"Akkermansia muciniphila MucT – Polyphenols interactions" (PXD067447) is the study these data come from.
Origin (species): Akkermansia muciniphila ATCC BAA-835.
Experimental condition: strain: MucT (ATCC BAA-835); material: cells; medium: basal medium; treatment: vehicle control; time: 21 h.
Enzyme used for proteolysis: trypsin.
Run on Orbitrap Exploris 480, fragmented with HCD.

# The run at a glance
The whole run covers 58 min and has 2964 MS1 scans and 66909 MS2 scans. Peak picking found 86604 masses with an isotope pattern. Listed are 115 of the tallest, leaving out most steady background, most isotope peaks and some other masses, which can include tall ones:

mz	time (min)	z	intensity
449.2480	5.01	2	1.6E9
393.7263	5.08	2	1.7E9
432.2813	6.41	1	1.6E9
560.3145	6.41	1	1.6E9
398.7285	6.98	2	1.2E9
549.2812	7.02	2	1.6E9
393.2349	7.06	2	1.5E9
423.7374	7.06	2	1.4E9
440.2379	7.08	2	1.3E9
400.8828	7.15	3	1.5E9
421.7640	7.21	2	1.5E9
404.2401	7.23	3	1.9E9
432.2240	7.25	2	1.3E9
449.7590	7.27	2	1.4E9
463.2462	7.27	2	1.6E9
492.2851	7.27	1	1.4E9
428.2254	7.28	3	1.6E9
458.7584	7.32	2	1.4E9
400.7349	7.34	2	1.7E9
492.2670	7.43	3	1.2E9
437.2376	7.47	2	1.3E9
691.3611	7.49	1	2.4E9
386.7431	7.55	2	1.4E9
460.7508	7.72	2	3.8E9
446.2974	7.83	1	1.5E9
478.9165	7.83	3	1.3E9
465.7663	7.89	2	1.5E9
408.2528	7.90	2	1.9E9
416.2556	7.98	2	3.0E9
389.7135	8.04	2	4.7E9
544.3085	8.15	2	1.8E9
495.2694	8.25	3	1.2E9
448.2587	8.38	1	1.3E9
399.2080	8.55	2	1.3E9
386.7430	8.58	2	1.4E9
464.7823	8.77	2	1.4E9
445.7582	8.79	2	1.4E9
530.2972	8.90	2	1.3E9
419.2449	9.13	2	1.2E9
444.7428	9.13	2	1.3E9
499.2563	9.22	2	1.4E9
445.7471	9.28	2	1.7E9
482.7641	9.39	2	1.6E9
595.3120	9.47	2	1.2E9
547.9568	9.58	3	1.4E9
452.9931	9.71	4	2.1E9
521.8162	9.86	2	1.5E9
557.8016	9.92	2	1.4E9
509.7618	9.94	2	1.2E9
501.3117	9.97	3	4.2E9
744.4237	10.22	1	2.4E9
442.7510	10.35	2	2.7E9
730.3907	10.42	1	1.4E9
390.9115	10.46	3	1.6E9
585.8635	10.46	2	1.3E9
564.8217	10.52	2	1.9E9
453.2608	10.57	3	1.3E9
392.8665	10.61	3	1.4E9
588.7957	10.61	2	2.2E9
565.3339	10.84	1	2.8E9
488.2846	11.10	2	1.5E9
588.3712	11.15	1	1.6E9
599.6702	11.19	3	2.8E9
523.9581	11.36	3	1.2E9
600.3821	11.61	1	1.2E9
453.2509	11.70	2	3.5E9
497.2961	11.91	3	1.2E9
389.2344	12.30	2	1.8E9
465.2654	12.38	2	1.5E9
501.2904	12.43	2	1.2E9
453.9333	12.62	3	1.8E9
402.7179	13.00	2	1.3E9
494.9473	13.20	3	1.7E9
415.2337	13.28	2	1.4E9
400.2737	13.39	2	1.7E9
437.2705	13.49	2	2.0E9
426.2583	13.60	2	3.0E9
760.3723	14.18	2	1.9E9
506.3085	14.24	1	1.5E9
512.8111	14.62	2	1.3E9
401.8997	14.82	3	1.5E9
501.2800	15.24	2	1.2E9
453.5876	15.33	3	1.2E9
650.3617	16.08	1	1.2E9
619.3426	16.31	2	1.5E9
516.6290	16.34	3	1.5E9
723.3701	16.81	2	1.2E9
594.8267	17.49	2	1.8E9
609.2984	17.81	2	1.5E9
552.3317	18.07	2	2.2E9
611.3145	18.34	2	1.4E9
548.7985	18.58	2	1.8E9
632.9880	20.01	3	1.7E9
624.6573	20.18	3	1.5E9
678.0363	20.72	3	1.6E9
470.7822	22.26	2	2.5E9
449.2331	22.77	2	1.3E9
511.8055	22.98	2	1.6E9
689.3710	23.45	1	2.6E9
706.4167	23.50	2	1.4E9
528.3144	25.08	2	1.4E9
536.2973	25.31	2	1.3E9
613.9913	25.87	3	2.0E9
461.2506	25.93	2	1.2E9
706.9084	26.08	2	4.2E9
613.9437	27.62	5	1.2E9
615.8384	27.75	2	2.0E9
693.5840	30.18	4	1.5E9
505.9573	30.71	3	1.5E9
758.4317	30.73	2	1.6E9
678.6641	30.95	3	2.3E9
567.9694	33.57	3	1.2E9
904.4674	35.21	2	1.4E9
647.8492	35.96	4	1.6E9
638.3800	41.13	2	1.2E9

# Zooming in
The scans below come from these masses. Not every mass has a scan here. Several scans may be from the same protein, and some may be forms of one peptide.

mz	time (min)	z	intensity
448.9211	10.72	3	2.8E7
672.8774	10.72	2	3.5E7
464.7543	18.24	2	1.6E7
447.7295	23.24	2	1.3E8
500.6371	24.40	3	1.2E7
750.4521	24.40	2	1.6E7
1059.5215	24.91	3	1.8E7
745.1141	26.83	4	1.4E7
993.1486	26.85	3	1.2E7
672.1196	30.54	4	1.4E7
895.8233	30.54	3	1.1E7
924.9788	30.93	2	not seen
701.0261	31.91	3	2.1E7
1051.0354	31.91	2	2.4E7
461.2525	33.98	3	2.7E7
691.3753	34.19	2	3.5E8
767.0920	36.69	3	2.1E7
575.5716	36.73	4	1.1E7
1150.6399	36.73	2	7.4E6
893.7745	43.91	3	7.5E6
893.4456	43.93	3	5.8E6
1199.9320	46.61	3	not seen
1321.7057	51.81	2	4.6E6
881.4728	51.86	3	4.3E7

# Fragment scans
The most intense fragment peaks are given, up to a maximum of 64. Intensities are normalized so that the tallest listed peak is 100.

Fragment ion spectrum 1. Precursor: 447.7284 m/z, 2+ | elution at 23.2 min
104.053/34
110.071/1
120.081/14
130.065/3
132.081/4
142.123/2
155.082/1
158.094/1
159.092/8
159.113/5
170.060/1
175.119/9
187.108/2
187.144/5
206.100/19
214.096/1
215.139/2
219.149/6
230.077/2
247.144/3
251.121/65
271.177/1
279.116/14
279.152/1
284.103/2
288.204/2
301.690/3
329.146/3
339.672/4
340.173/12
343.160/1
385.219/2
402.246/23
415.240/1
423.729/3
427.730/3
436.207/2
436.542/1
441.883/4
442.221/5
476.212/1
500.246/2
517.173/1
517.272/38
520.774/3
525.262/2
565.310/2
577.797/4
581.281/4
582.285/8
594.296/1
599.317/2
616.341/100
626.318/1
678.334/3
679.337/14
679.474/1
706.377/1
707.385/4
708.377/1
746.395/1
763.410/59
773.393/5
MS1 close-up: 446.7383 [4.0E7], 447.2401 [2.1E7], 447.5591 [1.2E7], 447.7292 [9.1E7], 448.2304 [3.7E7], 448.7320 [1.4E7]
Peak annotations: {"175.119": "y1 +R", "288.204": "y2 +I", "402.246": "y3 +N", "517.272": "y4 +D", "616.341": "y5 +V", "763.410": "y6 +F", "279.116": "b2 +MF", "158.094": "y1-NH3", "271.177": "y2-NH3", "385.219": "y3-NH3", "500.246": "y4-NH3", "599.317": "y5-NH3", "251.121": "a2", "219.149": "int. FV-CO", "230.077": "int. DN", "247.144": "int. FV", "329.146": "int. VDN", "343.160": "int. DNI", "476.212": "int. FVDN", "104.053": "imm. M", "120.081": "imm. F"}
Interpretation: MFVDNIR
Chance of being right: 0.99
Competing matches: none found

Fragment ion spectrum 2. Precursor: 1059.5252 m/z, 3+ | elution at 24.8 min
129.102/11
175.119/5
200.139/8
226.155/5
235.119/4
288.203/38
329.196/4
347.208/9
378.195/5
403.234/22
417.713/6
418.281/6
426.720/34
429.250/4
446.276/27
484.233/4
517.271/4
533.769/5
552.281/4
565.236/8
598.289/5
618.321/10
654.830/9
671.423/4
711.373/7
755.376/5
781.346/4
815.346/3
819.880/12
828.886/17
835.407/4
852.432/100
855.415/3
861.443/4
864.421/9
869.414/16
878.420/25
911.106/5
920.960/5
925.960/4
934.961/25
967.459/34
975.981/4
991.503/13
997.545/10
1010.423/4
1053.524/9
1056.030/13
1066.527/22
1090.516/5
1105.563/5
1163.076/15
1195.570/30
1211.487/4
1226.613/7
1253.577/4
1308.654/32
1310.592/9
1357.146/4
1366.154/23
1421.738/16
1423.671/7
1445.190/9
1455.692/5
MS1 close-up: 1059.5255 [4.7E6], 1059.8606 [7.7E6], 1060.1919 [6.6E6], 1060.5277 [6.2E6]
Peak annotations: {"175.119": "y1 +R", "288.203": "y2 +L", "403.234": "y3 +D", "517.271": "y4 +N", "618.321": "y5 +T", "755.376": "y6 +H", "378.195": "y6++", "852.432": "y7 +P", "426.720": "y7++", "967.459": "y8 +D", "484.233": "y8++", "1066.527": "y9 +V", "533.769": "y9++", "1195.570": "y10 +E", "598.289": "y10++", "1308.654": "y11 +L", "654.830": "y11++", "1421.738": "y12 +I", "711.373": "y12++", "861.443": "y16++", "975.981": "y19++ +GGD", "1090.516": "y22++ +GGD", "1253.577": "y26++", "1366.154": "y28++ +PK", "200.139": "b2 +AK", "347.208": "b3 +F", "446.276": "b4 +V", "671.423": "b6 +PK", "997.545": "b10", "1226.613": "b13 +GGD", "1455.692": "b16 +GGD", "828.886": "b19++ +GGS", "878.420": "b20++ +V", "934.961": "b21++ +I", "991.503": "b22++ +L", "1056.030": "b23++ +E", "1105.563": "b24++ +V", "1163.076": "b25++ +D", "1445.190": "b30++", "835.407": "y7-NH3", "417.713": "y7-H2O++", "1357.146": "y28-H2O++", "329.196": "b3-H2O", "429.250": "b4-NH3", "819.880": "b19-H2O++", "869.414": "b20-H2O++", "925.960": "b21-H2O++", "418.281": "a4", "1053.524": "p-H2O+++", "226.155": "int. PK", "235.119": "int. PH", "552.281": "int. PKGGPD", "565.236": "int. PHTND"}
Interpretation: AKFVPKGGPDGGDGGDGGSVILEVDPHTNDLR
Chance of being right: 0.98
Competing matches: none found

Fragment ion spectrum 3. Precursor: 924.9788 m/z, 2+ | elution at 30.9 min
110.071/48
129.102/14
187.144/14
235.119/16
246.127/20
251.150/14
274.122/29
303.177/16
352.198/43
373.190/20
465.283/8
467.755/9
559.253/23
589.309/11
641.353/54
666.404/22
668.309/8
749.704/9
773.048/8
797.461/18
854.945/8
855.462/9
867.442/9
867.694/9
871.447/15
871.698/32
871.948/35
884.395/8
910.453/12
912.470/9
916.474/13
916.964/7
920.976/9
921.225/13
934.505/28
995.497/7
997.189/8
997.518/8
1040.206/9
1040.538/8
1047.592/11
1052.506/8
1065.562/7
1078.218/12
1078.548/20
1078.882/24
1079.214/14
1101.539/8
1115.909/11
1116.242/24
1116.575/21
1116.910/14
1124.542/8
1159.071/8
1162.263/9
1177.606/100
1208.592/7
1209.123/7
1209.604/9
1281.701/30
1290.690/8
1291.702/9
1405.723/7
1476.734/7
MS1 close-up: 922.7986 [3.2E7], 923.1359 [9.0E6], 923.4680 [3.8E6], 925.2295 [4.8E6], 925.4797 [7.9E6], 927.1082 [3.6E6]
Peak annotations: {"668.309": "y6", "910.453": "y8 +IE", "1177.606": "y11 +PGI", "589.309": "y11++", "1290.690": "y12 +I", "1405.723": "y13 +D", "1476.734": "y14 +A", "274.122": "b2 +C[Propionamide]V", "373.190": "b3 +V", "559.253": "b5 +AD", "246.127": "a2", "916.474": "p-NH3++", "110.071": "imm. H", "1291.702": "y12 M+1"}
Interpretation: C[Propionamide]VVADIPGIIEGAHNNR
Chance of being right: 0.40
Competing matches: none found

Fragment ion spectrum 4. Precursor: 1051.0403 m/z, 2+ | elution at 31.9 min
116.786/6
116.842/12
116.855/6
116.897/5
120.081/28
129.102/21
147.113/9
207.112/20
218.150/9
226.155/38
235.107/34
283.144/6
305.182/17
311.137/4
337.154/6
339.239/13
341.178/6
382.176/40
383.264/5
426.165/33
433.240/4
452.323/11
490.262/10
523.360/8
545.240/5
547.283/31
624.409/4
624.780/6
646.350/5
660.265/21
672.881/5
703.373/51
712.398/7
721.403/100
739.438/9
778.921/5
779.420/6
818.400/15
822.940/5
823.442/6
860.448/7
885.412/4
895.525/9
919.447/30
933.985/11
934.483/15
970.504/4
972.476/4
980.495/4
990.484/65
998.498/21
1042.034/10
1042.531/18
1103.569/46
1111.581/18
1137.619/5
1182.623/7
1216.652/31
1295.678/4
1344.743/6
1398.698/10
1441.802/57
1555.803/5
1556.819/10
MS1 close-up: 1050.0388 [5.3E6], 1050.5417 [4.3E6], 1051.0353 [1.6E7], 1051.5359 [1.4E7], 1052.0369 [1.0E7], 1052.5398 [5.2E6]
Peak annotations: {"147.113": "y1 +K", "218.150": "y2 +A", "305.182": "y3 +S", "433.240": "y4 +Q", "490.262": "y5 +G", "547.283": "y6 +G", "646.350": "y7 +V", "703.373": "y8 +G", "818.400": "y9 +D", "919.447": "y10 +T", "990.484": "y11 +A", "1103.569": "y12 +I", "1216.652": "y13 +L", "1344.743": "y14 +K", "672.881": "y14++", "1441.802": "y15 +P", "721.403": "y15++", "1556.819": "y16 +D", "778.921": "y16++", "860.448": "y17++ +Y", "933.985": "y18++ +F", "235.107": "b2 +SF", "382.176": "b3 +F", "545.240": "b4 +Y", "660.265": "b5 +D", "885.412": "b7 +PK", "998.498": "b8 +L", "1111.581": "b9 +I", "1182.623": "b10 +A", "1398.698": "b12 +TD", "129.102": "y1-H2O", "972.476": "y11-H2O", "712.398": "y15-H2O++", "980.495": "b8-H2O", "207.112": "a2", "970.504": "a8", "1042.034": "p-H2O++", "226.155": "int. PK", "283.144": "int. FY-CO", "311.137": "int. FY", "339.239": "int. PKL", "426.165": "int. FYD", "452.323": "int. PKLI", "523.360": "int. PKLIA", "624.409": "int. PKLIAT", "120.081": "imm. F", "779.420": "y16++ M+1", "934.483": "y18++ M+1", "1042.531": "p-H2O++ M+1"}
Interpretation: SFFYDPKLIATDGVGGQSAK
Chance of being right: 0.99
Competing matches: none found

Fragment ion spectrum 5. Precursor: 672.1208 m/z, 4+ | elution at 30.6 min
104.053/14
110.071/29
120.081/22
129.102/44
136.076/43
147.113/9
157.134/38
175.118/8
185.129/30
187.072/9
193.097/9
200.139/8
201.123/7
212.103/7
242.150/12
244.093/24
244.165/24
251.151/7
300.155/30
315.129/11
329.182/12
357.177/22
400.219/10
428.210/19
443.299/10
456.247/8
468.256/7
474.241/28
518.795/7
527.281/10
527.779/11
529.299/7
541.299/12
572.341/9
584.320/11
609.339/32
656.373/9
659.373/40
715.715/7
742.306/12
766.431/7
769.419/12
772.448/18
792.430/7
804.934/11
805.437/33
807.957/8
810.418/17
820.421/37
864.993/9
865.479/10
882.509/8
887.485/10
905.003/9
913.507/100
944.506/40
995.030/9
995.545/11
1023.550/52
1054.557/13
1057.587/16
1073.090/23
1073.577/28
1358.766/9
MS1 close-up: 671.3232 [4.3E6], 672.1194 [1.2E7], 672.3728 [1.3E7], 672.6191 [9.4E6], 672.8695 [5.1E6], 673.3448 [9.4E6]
Peak annotations: {"147.113": "y1 +K", "244.165": "y2 +P", "443.299": "y4 +AK", "572.341": "y5 +E", "659.373": "y6 +S", "772.448": "y7 +I", "887.485": "y8 +D", "944.506": "y9 +G", "1057.587": "y10 +L", "529.299": "y10++", "1358.766": "y13 +STL", "807.957": "y16++ +AGK", "913.507": "y18++ +PN", "609.339": "y18+++", "995.030": "y19++ +Y", "1023.550": "y20++ +G", "1073.090": "y21++ +V", "715.715": "y21+++", "185.129": "b2 +IA", "300.155": "b3 +D", "428.210": "b5 +AG", "541.299": "b6 +L", "129.102": "y1-H2O", "905.003": "y18-NH3++", "157.134": "a2", "400.219": "a5", "187.072": "int. AD", "200.139": "int. AK", "201.123": "int. IS", "212.103": "int. PN", "242.150": "int. AGL", "244.093": "int. DAG", "315.129": "int. ADAG", "329.182": "int. EAK", "357.177": "int. DAGL", "468.256": "int. PNAGK", "136.076": "imm. Y"}
Interpretation: IADAGLVGYPNAGKSTLLGDISEAKPK
Chance of being right: 0.99
Competing matches: none found

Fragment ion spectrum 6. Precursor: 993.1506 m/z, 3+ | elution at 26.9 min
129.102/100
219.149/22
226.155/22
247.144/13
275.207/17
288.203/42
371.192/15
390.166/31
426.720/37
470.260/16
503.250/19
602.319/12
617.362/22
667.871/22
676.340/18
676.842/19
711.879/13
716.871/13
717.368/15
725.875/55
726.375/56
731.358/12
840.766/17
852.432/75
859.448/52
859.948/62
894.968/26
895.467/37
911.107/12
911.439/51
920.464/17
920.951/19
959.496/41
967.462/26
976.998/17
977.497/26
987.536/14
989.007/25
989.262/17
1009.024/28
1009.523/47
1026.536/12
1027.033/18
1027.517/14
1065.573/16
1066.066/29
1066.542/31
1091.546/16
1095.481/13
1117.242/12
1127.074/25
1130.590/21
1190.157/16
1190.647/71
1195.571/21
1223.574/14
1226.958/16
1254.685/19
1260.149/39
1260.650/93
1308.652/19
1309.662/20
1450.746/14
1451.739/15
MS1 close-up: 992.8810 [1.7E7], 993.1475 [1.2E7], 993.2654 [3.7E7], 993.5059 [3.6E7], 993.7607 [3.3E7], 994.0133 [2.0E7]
Against scan 2, the neutral mass is about 199.12 Da lighter. Shared peaks include scan 2's y2, y7, y7++, y8, y10 and y11.
Peak annotations: {"288.203": "y2 +LR", "852.432": "y7", "426.720": "y7++", "967.462": "y8 +D", "1195.571": "y10 +EV", "1308.652": "y11 +L", "911.107": "y28+++", "247.144": "b2 +FV", "219.149": "a2", "1309.662": "y11 M+1"}
Interpretation: FVPKGGPDGGDGGDGGSVILEVDPHTNDLR
Chance of being right: 0.60
Competing matches: none found

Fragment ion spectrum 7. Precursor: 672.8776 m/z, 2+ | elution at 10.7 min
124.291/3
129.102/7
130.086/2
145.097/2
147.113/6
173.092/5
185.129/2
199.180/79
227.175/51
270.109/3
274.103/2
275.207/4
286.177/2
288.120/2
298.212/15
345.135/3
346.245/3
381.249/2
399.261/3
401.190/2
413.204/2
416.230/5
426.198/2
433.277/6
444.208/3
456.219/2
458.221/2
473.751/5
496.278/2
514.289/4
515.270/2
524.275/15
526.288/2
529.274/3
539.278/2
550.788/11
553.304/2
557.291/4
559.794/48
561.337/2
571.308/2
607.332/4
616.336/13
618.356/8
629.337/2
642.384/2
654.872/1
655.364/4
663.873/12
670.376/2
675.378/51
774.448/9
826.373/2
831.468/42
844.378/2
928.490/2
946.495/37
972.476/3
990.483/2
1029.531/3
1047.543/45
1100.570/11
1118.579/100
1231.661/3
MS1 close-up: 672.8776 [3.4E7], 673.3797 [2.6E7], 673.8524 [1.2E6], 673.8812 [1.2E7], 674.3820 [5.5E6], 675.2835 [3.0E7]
Peak annotations: {"147.113": "y1 +K", "275.207": "y2 +K", "346.245": "y3 +A", "433.277": "y4 +S", "561.337": "y5 +Q", "618.356": "y6 +G", "675.378": "y7 +G", "774.448": "y8 +V", "831.468": "y9 +G", "946.495": "y10 +D", "473.751": "y10++", "1047.543": "y11 +T", "524.275": "y11++", "1118.579": "y12 +A", "559.794": "y12++", "1231.661": "y13 +I", "616.336": "y13++", "227.175": "b2 +LI", "298.212": "b3 +A", "399.261": "b4 +T", "514.289": "b5 +D", "571.308": "b6 +G", "670.376": "b7 +V", "129.102": "y1-H2O", "130.086": "y1-NH3", "928.490": "y10-H2O", "1029.531": "y11-H2O", "515.270": "y11-H2O++", "1100.570": "y12-H2O", "550.788": "y12-H2O++", "607.332": "y13-H2O++", "381.249": "b4-H2O", "496.278": "b5-H2O", "199.180": "a2", "642.384": "a7", "663.873": "p-H2O++", "145.097": "int. AT-CO", "173.092": "int. AT", "185.129": "int. IA", "270.109": "int. ATD-H2O", "274.103": "int. TDG", "286.177": "int. IAT", "288.120": "int. ATD"}
Interpretation: LIATDGVGGQSAKK
Chance of being right: 0.99
Competing matches: none found

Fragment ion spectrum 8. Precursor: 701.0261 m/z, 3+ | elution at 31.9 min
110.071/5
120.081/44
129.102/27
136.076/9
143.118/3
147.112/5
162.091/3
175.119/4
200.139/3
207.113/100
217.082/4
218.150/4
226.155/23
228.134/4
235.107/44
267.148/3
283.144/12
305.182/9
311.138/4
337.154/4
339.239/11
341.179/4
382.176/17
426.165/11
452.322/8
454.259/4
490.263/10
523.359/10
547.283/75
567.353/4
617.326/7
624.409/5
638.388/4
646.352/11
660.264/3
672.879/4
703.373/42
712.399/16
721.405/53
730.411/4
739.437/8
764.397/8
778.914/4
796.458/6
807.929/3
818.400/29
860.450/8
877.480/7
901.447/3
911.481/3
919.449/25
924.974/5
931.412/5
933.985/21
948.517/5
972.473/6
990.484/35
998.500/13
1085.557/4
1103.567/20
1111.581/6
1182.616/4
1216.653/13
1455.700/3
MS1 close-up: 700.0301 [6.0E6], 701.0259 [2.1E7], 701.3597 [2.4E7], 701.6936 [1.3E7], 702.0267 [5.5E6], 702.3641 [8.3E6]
The same neutral mass as scan 4, in a different charge state and at about the same time. Recurring here: scan 4's y11, y12, y13, y14++, y15++, y16++, y17++ and y18++.
Peak annotations: {"147.112": "y1 +K", "218.150": "y2 +A", "305.182": "y3 +S", "490.263": "y5 +GQ", "547.283": "y6 +G", "646.352": "y7 +V", "703.373": "y8 +G", "818.400": "y9 +D", "919.449": "y10 +T", "990.484": "y11 +A", "1103.567": "y12 +I", "1216.653": "y13 +L", "672.879": "y14++ +K", "721.405": "y15++ +P", "778.914": "y16++ +D", "860.450": "y17++ +Y", "933.985": "y18++ +F", "235.107": "b2 +SF", "382.176": "b3 +F", "660.264": "b5 +YD", "998.500": "b8 +PKL", "1111.581": "b9 +I", "1182.616": "b10 +A", "129.102": "y1-H2O", "200.139": "y2-H2O", "972.473": "y11-H2O", "1085.557": "y12-H2O", "712.399": "y15-H2O++", "924.974": "y18-H2O++", "207.113": "a2", "217.082": "int. TD", "226.155": "int. PK", "283.144": "int. FY-CO", "311.138": "int. FY", "339.239": "int. PKL", "341.179": "int. DPK", "426.165": "int. FYD", "452.322": "int. PKLI", "523.359": "int. PKLIA", "624.409": "int. PKLIAT", "120.081": "imm. F", "136.076": "imm. Y"}
Interpretation: SFFYDPKLIATDGVGGQSAK
Chance of being right: 0.99
Competing matches: none found

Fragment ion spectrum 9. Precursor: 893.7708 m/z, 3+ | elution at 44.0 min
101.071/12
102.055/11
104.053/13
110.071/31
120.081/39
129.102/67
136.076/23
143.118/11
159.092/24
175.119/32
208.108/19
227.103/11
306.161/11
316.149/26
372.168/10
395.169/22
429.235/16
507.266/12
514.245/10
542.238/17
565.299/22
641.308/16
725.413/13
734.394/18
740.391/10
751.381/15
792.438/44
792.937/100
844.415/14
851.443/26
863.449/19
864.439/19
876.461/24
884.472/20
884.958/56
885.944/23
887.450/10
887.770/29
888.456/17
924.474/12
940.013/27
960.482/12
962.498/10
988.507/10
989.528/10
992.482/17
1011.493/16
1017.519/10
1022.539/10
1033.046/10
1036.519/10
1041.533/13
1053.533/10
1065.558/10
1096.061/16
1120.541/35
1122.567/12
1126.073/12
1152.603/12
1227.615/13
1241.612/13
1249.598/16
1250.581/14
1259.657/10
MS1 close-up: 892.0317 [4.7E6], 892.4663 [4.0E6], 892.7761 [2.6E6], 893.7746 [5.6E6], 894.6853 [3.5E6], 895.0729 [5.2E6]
Peak annotations: {"175.119": "y1 +R", "507.266": "y4 +ANF", "734.394": "y6 +NL", "863.449": "y7 +E", "992.482": "y8 +E", "1120.541": "y10 +GA", "1249.598": "y11 +E", "227.103": "b2 +Q[Deamidated]P", "844.415": "b15++", "395.169": "b3-H2O", "542.238": "b4-H2O", "641.308": "b5-H2O", "740.391": "b6-H2O", "102.055": "a1", "887.770": "p-H2O+++", "104.053": "imm. M", "120.081": "imm. F", "159.092": "imm. W"}
Interpretation: Q[Deamidated]PWFVVANKMDLEGAEENLANFR
Chance of being right: 0.50
Competing matches: QPWFVVAN[Deamidated]KMDLEGAEENLANFR (0.25)
The peaks do not settle the modification site.

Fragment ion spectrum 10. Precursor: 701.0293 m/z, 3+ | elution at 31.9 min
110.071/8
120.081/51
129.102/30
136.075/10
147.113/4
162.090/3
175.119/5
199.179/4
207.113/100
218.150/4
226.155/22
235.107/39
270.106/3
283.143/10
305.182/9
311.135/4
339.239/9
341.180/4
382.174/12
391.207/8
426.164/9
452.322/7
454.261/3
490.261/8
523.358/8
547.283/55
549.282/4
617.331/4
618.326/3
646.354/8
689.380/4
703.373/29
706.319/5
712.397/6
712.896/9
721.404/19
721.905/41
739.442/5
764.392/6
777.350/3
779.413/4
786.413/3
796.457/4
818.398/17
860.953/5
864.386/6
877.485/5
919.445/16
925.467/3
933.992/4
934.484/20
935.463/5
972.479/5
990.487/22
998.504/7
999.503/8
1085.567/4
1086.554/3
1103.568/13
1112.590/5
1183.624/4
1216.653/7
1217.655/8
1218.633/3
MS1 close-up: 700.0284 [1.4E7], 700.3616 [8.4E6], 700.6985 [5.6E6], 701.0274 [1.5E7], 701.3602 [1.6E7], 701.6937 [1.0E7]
The same neutral mass as scan 4, at another charge and at about the same time. Recurring here: scan 4's y8, y9, y10, y11, y12, y13, y15++ and y18++.
Peak annotations: {"147.113": "y1 +K", "218.150": "y2 +A", "305.182": "y3 +S", "490.261": "y5 +GQ", "547.283": "y6 +G", "646.354": "y7 +V", "703.373": "y8 +G", "818.398": "y9 +D", "919.445": "y10 +T", "990.487": "y11 +A", "1103.568": "y12 +I", "1216.653": "y13 +L", "721.404": "y15++ +PK", "933.992": "y18++ +FYD", "235.107": "b2 +SF", "382.174": "b3 +F", "998.504": "b8", "129.102": "y1-H2O", "972.479": "y11-H2O", "1085.567": "y12-H2O", "712.397": "y15-H2O++", "712.896": "y15-NH3++", "925.467": "y18-NH3++", "207.113": "a2", "226.155": "int. PK", "339.239": "int. PKL", "341.180": "int. DPK", "426.164": "int. FYD", "452.322": "int. PKLI", "523.358": "int. PKLIA", "120.081": "imm. F", "136.075": "imm. Y", "999.503": "b8 M+1", "1217.655": "y13 M+1"}
Interpretation: SFFYDPKLIATDGVGGQSAK
Chance of being right: 0.99
Competing matches: none found

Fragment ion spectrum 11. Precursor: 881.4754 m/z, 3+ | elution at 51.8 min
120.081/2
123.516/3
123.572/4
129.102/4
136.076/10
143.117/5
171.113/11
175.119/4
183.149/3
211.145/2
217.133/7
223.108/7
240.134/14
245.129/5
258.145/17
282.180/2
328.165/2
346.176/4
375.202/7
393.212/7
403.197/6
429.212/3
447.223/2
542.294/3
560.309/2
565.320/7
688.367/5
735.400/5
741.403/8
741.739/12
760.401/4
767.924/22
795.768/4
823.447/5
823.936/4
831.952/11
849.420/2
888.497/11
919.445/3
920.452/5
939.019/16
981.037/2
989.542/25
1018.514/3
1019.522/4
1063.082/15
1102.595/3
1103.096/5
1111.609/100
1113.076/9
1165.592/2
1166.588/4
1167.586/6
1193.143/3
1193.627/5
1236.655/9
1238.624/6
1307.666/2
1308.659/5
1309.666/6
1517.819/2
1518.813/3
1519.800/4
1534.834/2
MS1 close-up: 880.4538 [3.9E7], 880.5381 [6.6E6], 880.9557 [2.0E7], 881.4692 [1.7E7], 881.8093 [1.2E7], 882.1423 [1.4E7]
Peak annotations: {"175.119": "y1 +R", "565.320": "y4 +SFR", "1534.834": "y13", "767.924": "y13++", "831.952": "y14++ +Q", "888.497": "y15++ +L", "939.019": "y16++ +T", "989.542": "y17++ +T", "1063.082": "y18++ +F", "1111.609": "y19++ +P", "1193.143": "y20++ +Y", "1236.655": "y21++ +S", "171.113": "b2 +VA", "258.145": "b3 +S", "1307.666": "y11-NH3", "1517.819": "y13-NH3", "823.447": "y14-NH3++", "981.037": "y17-NH3++", "1102.595": "y19-H2O++", "1103.096": "y19-NH3++", "240.134": "b3-H2O", "403.197": "b4-H2O", "849.420": "b8-H2O", "143.117": "a2", "183.149": "int. PI-CO", "211.145": "int. PI", "217.133": "int. PF-CO", "245.129": "int. PF", "328.165": "int. PFT-H2O", "346.176": "int. PFT", "447.223": "int. PFTT", "560.309": "int. PFTTL", "688.367": "int. PFTTLQ", "120.081": "imm. F", "136.076": "imm. Y", "1518.813": "y13-NH3 M+1"}
Interpretation: VASYPFTTLQPIIGVVEFDSFRR
Chance of being right: 0.99
Competing matches: none found

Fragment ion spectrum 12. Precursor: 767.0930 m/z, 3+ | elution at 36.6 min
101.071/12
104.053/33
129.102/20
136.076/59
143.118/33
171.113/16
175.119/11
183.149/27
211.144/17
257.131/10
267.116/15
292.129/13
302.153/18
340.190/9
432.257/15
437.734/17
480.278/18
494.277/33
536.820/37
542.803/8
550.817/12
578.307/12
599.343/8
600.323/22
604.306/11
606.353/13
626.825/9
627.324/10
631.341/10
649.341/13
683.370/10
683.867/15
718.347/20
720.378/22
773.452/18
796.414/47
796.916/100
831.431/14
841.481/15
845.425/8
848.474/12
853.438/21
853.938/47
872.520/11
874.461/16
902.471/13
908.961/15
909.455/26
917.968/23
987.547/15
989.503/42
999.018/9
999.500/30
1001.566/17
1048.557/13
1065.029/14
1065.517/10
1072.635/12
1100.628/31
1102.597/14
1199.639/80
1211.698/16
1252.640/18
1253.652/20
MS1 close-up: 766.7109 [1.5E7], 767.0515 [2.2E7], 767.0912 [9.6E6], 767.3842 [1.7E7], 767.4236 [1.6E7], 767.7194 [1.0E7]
Peak annotations: {"175.119": "y1 +R", "432.257": "y4 +GIS", "604.306": "y6 +GD", "718.347": "y7 +N", "831.431": "y8 +L", "902.471": "y9 +A", "989.503": "y10 +S", "1199.639": "y12 +PI", "600.323": "y12++", "874.461": "b7", "437.734": "b7++", "987.547": "b8 +I", "494.277": "b8++", "1100.628": "b9 +I", "550.817": "b9++", "599.343": "b10++ +P", "1072.635": "a9", "104.053": "imm. M"}
Interpretation: MRFPKVDIIPISALNGDGISR
Chance of being right: 0.99
Competing matches: none found

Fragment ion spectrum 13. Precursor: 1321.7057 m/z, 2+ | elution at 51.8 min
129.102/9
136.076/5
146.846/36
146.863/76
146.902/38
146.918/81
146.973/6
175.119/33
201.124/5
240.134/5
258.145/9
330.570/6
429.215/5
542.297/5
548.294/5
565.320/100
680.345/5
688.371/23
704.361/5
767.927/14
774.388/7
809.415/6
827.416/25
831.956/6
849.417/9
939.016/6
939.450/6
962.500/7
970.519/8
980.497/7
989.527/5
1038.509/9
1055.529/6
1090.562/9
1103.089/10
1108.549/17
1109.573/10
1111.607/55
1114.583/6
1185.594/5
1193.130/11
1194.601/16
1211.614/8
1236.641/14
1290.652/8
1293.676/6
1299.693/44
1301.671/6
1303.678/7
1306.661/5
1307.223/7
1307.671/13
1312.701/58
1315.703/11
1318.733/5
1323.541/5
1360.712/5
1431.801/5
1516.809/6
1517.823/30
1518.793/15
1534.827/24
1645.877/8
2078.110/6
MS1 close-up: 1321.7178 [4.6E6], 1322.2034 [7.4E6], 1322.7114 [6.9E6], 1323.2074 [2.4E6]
The same neutral mass as scan 11, at another charge and at about the same time. Shared peaks include that scan's y13, y13++, y14++, y16++, y17++, y19++, y20++ and y21++.
Peak annotations: {"175.119": "y1 +R", "565.320": "y4 +SFR", "680.345": "y5 +D", "827.416": "y6 +F", "1055.529": "y8 +VE", "1211.614": "y10 +GV", "1534.827": "y13 +PII", "767.927": "y13++", "831.956": "y14++ +Q", "939.016": "y16++ +TL", "989.527": "y17++ +T", "1111.607": "y19++ +PF", "1193.130": "y20++ +Y", "1236.641": "y21++ +S", "258.145": "b3 +VAS", "980.497": "b9", "1108.549": "b10 +Q", "1431.801": "b13 +PII", "2078.110": "b19", "548.294": "y4-NH3", "809.415": "y6-H2O", "939.450": "y7-NH3", "1038.509": "y8-NH3", "1194.601": "y10-NH3", "1307.671": "y11-NH3", "1516.809": "y13-H2O", "1517.823": "y13-NH3", "1645.877": "y14-NH3", "1103.089": "y19-NH3++", "240.134": "b3-H2O", "849.417": "b8-H2O", "962.500": "b9-H2O", "1090.562": "b10-H2O", "1301.671": "b12-NH3", "1312.701": "p-H2O++", "136.076": "imm. Y"}
Interpretation: VASYPFTTLQPIIGVVEFDSFRR
Chance of being right: 0.99
Competing matches: none found

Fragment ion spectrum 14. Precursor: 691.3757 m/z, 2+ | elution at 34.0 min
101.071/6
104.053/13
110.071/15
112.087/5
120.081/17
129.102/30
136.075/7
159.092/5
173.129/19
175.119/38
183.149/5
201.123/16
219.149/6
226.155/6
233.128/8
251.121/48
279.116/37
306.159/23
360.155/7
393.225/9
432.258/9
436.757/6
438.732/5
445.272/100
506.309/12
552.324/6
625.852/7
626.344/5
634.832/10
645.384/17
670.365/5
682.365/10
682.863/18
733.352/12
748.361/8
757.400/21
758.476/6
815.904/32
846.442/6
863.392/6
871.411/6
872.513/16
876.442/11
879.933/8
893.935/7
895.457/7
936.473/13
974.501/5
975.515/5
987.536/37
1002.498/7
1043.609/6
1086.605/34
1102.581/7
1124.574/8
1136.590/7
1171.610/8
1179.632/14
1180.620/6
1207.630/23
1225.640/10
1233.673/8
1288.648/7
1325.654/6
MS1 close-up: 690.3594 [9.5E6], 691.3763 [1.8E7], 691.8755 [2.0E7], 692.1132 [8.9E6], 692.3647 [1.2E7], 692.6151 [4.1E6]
Peak annotations: {"175.119": "y1 +R", "393.225": "y3 +FA", "506.309": "y4 +I", "445.272": "y7++ +NIR", "552.324": "y9++ +VD", "625.852": "y10++ +F", "279.116": "b2 +MF", "876.442": "b7", "1136.590": "b9 +IF", "1207.630": "b10 +A", "645.384": "y5-NH3", "872.513": "y7-NH3", "436.757": "y7-NH3++", "987.536": "y8-NH3", "1086.605": "y9-NH3", "1233.673": "y10-NH3", "251.121": "a2", "1179.632": "a10", "682.365": "p-H2O++", "682.863": "p-NH3++", "104.053": "imm. M", "112.087": "imm. R-NH3", "120.081": "imm. F"}
Interpretation: MFVDNIRIFAR
Chance of being right: 0.99
Competing matches: none found
Probably co-isolated: KKPYPFDVFEPKWQQIWDERK, 4+, precursor 691.86. Ions: y3 432.258, y6 846.442, y7 974.501, y9 1288.648

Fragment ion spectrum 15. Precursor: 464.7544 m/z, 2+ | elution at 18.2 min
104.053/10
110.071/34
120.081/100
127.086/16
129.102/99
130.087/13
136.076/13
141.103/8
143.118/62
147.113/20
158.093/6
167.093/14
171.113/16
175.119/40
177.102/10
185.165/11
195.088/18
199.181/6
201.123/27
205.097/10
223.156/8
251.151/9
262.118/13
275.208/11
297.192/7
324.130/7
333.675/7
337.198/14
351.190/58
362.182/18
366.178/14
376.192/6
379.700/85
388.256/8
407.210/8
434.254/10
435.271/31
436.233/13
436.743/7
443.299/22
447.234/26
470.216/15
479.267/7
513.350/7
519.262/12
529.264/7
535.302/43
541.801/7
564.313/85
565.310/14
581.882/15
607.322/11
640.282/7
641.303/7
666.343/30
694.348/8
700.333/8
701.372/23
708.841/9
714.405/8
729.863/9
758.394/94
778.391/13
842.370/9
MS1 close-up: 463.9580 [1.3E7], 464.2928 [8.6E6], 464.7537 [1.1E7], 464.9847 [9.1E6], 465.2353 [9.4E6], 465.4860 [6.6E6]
Peak annotations: {"175.119": "y1 +R", "435.271": "y3 +FL", "564.313": "y4 +E", "701.372": "y5 +H", "351.190": "y5++", "758.394": "y6 +G", "379.700": "y6++", "171.113": "b2 +GL", "641.303": "b6", "158.093": "y1-NH3", "143.118": "a2", "167.093": "int. GH-CO", "195.088": "int. GH", "324.130": "int. GHE", "110.071": "imm. H", "120.081": "imm. F"}
Interpretation: GLGHEFLR
Chance of being right: 0.99
Competing matches: none found

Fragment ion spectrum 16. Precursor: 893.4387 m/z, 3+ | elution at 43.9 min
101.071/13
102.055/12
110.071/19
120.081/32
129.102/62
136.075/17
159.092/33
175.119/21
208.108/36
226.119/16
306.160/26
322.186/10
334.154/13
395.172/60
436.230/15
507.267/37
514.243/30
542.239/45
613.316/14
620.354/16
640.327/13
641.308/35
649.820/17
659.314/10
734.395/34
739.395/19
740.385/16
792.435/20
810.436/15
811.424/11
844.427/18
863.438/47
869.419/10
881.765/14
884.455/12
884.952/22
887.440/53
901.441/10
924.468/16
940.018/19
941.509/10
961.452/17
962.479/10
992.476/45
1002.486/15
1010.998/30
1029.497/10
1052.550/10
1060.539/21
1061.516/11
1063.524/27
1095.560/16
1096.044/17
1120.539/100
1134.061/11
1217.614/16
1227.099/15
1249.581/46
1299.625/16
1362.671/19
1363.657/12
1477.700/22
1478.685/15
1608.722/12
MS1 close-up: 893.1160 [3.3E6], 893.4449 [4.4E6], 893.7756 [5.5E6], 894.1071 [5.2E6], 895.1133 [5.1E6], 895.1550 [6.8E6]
Peak annotations: {"175.119": "y1 +R", "322.186": "y2 +F", "436.230": "y3 +N", "507.267": "y4 +A", "620.354": "y5 +L", "734.395": "y6 +N", "863.438": "y7 +E", "992.476": "y8 +E", "1063.524": "y9 +A", "1120.539": "y10 +G", "1249.581": "y11 +E", "1362.671": "y12 +L", "1477.700": "y13 +D", "1608.722": "y14 +M", "961.452": "y17++ +ANK", "1010.998": "y18++ +V", "1060.539": "y19++ +V", "1134.061": "y20++ +F", "1227.099": "y21++ +W", "226.119": "b2 +QP", "1002.486": "y18-NH3++", "208.108": "b2-H2O", "395.172": "b3-NH3", "542.239": "b4-NH3", "640.327": "b5-H2O", "641.308": "b5-NH3", "739.395": "b6-H2O", "740.385": "b6-NH3", "810.436": "b7-H2O", "811.424": "b7-NH3", "924.468": "b8-H2O", "1299.625": "b11-NH3", "649.820": "b11-H2O++", "101.071": "a1", "887.440": "p-H2O+++", "306.160": "int. WF-CO", "334.154": "int. WF", "102.055": "imm. E", "120.081": "imm. F", "159.092": "imm. W"}
Interpretation: QPWFVVANKMDLEGAEENLANFR
Chance of being right: 0.99
Competing matches: none found

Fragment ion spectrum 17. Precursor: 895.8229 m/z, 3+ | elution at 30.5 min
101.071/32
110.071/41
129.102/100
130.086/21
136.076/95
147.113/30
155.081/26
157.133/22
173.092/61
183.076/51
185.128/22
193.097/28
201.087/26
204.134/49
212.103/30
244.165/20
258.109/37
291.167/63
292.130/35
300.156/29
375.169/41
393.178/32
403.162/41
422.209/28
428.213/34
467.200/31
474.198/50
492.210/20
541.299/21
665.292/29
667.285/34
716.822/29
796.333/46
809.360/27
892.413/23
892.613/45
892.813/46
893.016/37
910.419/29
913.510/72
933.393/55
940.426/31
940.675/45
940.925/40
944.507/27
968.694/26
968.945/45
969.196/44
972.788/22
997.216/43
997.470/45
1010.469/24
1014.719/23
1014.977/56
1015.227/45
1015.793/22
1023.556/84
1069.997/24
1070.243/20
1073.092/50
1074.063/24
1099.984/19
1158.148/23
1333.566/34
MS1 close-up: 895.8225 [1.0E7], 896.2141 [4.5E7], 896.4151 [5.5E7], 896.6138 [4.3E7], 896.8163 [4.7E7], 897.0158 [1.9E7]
The same neutral mass as scan 5, at another charge and at about the same time. Shared peaks include scan 5's b5, b6, y1, y2, y9, y18++, y20++ and y21++.
Peak annotations: {"147.113": "y1 +K", "244.165": "y2 +P", "944.507": "y9", "913.510": "y18++", "1023.556": "y20++ +GY", "1073.092": "y21++ +V", "1158.148": "y23++ +GL", "185.128": "b2 +IA", "300.156": "b3 +D", "428.213": "b5 +AG", "541.299": "b6 +L", "129.102": "y1-H2O", "130.086": "y1-NH3", "157.133": "a2", "258.109": "int. ADA", "375.169": "int. YPN", "136.076": "imm. Y"}
Interpretation: IADAGLVGYPNAGKSTLLGDISEAKPK
Chance of being right: 0.90
Competing matches: none found

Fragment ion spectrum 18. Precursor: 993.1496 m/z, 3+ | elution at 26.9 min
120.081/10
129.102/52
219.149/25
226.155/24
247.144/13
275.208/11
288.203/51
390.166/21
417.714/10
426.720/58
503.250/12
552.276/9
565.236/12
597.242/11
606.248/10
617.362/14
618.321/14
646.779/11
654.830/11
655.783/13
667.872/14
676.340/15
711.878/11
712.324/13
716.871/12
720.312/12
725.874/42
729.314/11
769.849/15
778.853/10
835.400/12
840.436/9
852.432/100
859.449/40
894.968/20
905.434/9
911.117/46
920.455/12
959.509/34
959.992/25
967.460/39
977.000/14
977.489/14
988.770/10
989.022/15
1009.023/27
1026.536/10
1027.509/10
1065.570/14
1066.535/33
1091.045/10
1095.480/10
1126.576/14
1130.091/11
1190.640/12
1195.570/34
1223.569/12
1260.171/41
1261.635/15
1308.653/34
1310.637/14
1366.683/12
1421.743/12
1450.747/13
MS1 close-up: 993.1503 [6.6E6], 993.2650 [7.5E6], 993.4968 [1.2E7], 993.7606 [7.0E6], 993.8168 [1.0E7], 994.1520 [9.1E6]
Relative to scan 2, this peptide measures about 199.13 Da lighter. Shared peaks include scan 2's y7, y7++, y8, y9, y10, y11, y11++ and y12. Shifted by that mass, divided by the ion's charge: scan 2's b4 to 247.144 (b2 here), b19++ to 729.314 (b17++ here), b20++ to 778.853 (b18++ here), b21++ to 835.400 (b19++ here).
Peak annotations: {"288.203": "y2 +LR", "618.321": "y5 +TND", "852.432": "y7 +PH", "426.720": "y7++", "967.460": "y8 +D", "1066.535": "y9 +V", "1195.570": "y10 +E", "1308.653": "y11 +L", "654.830": "y11++", "1421.743": "y12 +I", "247.144": "b2 +FV", "729.314": "b17++", "778.853": "b18++ +V", "835.400": "b19++ +I", "417.714": "y7-H2O++", "720.312": "b17-H2O++", "769.849": "b18-H2O++", "219.149": "a2", "552.276": "int. PKGGPD", "565.236": "int. PHTND", "120.081": "imm. F"}
Interpretation: FVPKGGPDGGDGGDGGSVILEVDPHTNDLR
Chance of being right: 0.90
Competing matches: none found

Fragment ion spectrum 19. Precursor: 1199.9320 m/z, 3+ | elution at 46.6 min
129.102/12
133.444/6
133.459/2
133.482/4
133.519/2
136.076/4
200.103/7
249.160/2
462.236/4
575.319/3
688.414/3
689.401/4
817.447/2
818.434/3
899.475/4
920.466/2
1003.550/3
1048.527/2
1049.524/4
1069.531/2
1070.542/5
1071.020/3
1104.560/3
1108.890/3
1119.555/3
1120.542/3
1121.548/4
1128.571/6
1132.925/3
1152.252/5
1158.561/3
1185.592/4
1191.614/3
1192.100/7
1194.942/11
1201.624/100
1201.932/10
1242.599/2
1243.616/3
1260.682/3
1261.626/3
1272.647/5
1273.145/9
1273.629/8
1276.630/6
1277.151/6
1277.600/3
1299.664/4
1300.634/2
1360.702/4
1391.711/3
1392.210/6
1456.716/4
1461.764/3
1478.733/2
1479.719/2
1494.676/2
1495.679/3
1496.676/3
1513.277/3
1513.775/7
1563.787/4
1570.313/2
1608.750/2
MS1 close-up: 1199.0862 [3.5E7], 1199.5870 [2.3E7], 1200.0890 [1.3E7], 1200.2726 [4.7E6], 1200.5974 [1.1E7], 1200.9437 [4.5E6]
Peak annotations: {"1120.542": "y10", "1608.750": "y14", "920.466": "b8", "1048.527": "b9 +Q", "1478.733": "b12 +PWF", "1128.571": "b10-NH3", "249.160": "a2", "136.076": "imm. Y", "1121.548": "y10 M+1"}
Interpretation: LYSEDLAKQPWFVVANKMDLEGAEENLANFR
Chance of being right: 0.60
Competing matches: none found

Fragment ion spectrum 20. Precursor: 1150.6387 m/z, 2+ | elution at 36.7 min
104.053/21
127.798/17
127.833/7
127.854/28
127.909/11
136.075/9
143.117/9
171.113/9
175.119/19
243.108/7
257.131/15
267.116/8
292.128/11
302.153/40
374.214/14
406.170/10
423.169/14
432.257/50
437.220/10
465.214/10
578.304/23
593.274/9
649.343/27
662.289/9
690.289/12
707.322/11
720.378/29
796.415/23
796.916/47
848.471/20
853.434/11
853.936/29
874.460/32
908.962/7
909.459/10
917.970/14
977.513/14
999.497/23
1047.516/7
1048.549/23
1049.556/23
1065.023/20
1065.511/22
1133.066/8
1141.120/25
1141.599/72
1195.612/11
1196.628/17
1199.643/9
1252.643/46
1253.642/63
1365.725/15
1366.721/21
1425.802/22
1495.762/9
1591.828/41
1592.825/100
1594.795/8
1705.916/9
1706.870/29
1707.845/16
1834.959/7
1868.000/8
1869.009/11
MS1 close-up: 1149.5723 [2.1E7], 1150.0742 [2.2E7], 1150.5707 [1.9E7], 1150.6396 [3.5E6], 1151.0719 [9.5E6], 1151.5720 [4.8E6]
Peak annotations: {"175.119": "y1 +R", "432.257": "y4 +GIS", "1199.643": "y12", "1425.802": "y14 +II", "874.460": "b7", "1868.000": "b17", "1141.120": "p-H2O++", "104.053": "imm. M", "1869.009": "b17 M+1"}
Interpretation: MRFPKVDIIPISALNGDGISR picked at isotope +1
Chance of being right: 0.65
Competing matches: none found

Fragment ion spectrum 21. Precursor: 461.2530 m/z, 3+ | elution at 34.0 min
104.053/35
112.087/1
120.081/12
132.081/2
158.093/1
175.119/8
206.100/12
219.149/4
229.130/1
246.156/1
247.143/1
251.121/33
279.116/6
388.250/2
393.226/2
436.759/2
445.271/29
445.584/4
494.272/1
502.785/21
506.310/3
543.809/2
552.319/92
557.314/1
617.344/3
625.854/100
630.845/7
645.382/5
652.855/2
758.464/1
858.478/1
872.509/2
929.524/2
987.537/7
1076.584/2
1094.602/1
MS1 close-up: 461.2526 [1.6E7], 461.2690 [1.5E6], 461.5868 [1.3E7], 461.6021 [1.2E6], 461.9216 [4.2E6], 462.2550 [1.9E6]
The same neutral mass as scan 14, in a different charge state and at about the same time. Recurring here: scan 14's b2, y1, y3, y4, y7++, y9++ and y10++.
Peak annotations: {"175.119": "y1 +R", "246.156": "y2 +A", "393.226": "y3 +F", "506.310": "y4 +I", "388.250": "y6++ +IR", "445.271": "y7++ +N", "502.785": "y8++ +D", "552.319": "y9++ +V", "625.854": "y10++ +F", "279.116": "b2 +MF", "158.093": "y1-NH3", "229.130": "y2-NH3", "645.382": "y5-NH3", "758.464": "y6-NH3", "872.509": "y7-NH3", "436.759": "y7-NH3++", "987.537": "y8-NH3", "494.272": "y8-NH3++", "543.809": "y9-NH3++", "617.344": "y10-NH3++", "251.121": "a2", "219.149": "int. FV-CO", "247.143": "int. FV", "104.053": "imm. M", "112.087": "imm. R-NH3", "120.081": "imm. F"}
Interpretation: MFVDNIRIFAR
Chance of being right: 0.99
Competing matches: none found

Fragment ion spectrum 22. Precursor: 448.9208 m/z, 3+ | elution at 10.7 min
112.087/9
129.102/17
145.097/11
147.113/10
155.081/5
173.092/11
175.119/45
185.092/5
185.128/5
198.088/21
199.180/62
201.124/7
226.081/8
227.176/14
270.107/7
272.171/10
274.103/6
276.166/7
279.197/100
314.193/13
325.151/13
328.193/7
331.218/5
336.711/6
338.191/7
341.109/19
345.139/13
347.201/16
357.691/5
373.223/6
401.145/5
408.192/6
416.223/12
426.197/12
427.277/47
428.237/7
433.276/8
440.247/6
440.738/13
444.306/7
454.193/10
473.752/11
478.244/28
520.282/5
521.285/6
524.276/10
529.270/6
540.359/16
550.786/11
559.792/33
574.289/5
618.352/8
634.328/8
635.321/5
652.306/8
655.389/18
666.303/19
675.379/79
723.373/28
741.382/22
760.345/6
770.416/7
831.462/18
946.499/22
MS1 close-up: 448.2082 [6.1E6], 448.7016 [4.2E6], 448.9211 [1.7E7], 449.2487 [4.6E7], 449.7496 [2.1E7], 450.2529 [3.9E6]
Same neutral mass as scan 7, in a different charge state and at about the same time. Recurring here: scan 7's y4, y6, y7, y9, y10, y10++, y11++ and y12++.
Peak annotations: {"147.113": "y1 +K", "433.276": "y4 +SAK", "618.352": "y6 +GQ", "675.379": "y7 +G", "338.191": "y7++", "831.462": "y9 +GV", "946.499": "y10 +D", "473.752": "y10++", "524.276": "y11++ +T", "559.792": "y12++ +A", "227.176": "b2 +LI", "129.102": "y1-H2O", "272.171": "y5-H2O++", "550.786": "y12-H2O++", "199.180": "a2", "274.103": "int. TDG", "345.139": "int. ATDG"}
Interpretation: LIATDGVGGQSAKK
Chance of being right: 0.99
Competing matches: none found

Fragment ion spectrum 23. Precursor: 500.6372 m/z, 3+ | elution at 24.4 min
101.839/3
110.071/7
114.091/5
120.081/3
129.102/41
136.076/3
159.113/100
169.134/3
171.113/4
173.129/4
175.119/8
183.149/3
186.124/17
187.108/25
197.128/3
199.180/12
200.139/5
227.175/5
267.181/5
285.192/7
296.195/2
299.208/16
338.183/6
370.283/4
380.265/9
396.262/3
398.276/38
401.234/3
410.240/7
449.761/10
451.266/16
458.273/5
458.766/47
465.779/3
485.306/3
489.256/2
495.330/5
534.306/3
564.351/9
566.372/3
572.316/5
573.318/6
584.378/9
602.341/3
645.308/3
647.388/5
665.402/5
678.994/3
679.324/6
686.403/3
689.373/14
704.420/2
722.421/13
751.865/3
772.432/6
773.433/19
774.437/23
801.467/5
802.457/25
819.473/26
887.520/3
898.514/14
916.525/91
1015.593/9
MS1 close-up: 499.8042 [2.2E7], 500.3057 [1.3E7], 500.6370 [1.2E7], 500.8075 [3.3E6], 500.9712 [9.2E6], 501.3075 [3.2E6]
Peak annotations: {"175.119": "y1 +R", "338.183": "y2 +Y", "451.266": "y3 +I", "564.351": "y4 +I", "665.402": "y5 +T", "722.421": "y6 +G", "819.473": "y7 +P", "410.240": "y7++", "916.525": "y8 +P", "458.766": "y8++", "1015.593": "y9 +V", "187.108": "b2 +SV", "485.306": "b5 +IGK", "584.378": "b6 +V", "647.388": "y5-H2O", "801.467": "y7-H2O", "401.234": "y7-H2O++", "898.514": "y8-H2O", "449.761": "y8-H2O++", "566.372": "b6-H2O", "159.113": "a2", "169.134": "int. VP-CO", "171.113": "int. IG", "186.124": "int. GK", "197.128": "int. VP", "199.180": "int. II-CO", "227.175": "int. II", "285.192": "int. GKV", "299.208": "int. IGK", "398.276": "int. VIGK", "136.076": "imm. Y"}
Interpretation: SVIGKVPPGTIIYR
Chance of being right: 0.99
Competing matches: none found

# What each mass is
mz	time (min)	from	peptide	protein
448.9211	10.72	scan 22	LIATDGVGGQSAKK	obg
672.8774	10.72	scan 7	LIATDGVGGQSAKK	obg
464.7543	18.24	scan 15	GLGHEFLR	obg
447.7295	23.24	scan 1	MFVDNIR	obg
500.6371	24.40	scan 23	SVIGKVPPGTIIYR	obg
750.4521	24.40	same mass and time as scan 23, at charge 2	SVIGKVPPGTIIYR	obg
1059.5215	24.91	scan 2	AKFVPKGGPDGGDGGDGGSVILEVDPHTNDLR	obg
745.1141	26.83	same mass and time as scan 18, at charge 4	FVPKGGPDGGDGGDGGSVILEVDPHTNDLR	obg
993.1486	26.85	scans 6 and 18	FVPKGGPDGGDGGDGGSVILEVDPHTNDLR	obg
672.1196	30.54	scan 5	IADAGLVGYPNAGKSTLLGDISEAKPK	obg
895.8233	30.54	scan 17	IADAGLVGYPNAGKSTLLGDISEAKPK	obg
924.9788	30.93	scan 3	C[Propionamide]VVADIPGIIEGAHNNR (only a guess)	obg, if the peptide is right
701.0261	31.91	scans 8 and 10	SFFYDPKLIATDGVGGQSAK	obg
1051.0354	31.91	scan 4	SFFYDPKLIATDGVGGQSAK	obg
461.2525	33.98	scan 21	MFVDNIRIFAR	obg
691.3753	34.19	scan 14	MFVDNIRIFAR	obg
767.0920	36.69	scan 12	MRFPKVDIIPISALNGDGISR	obg
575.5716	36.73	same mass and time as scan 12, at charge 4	MRFPKVDIIPISALNGDGISR	obg
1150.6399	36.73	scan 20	MRFPKVDIIPISALNGDGISR picked at isotope +1 (uncertain)	obg, if the peptide is right
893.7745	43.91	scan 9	Q[Deamidated]PWFVVANKMDLEGAEENLANFR (only a guess)	obg, if the peptide is right
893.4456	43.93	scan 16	QPWFVVANKMDLEGAEENLANFR	obg
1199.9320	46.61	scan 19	LYSEDLAKQPWFVVANKMDLEGAEENLANFR (uncertain)	obg, if the peptide is right
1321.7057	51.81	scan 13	VASYPFTTLQPIIGVVEFDSFRR	obg
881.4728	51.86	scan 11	VASYPFTTLQPIIGVVEFDSFRR	obg

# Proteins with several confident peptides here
- Scans 1, 2, 4, 5, 7, 8, 10, 11, 12, 13, 14, 15, 16, 17, 18, 21, 22 and 23: 12 peptides of GTPase Obg (obg, B2UQ30). These scans cover residues 1-11, 25-77, 84-97, 175-224, 242-249 and 292-335 of its 350 residues. Scans 3, 6, 9, 19 and 20 may belong here too.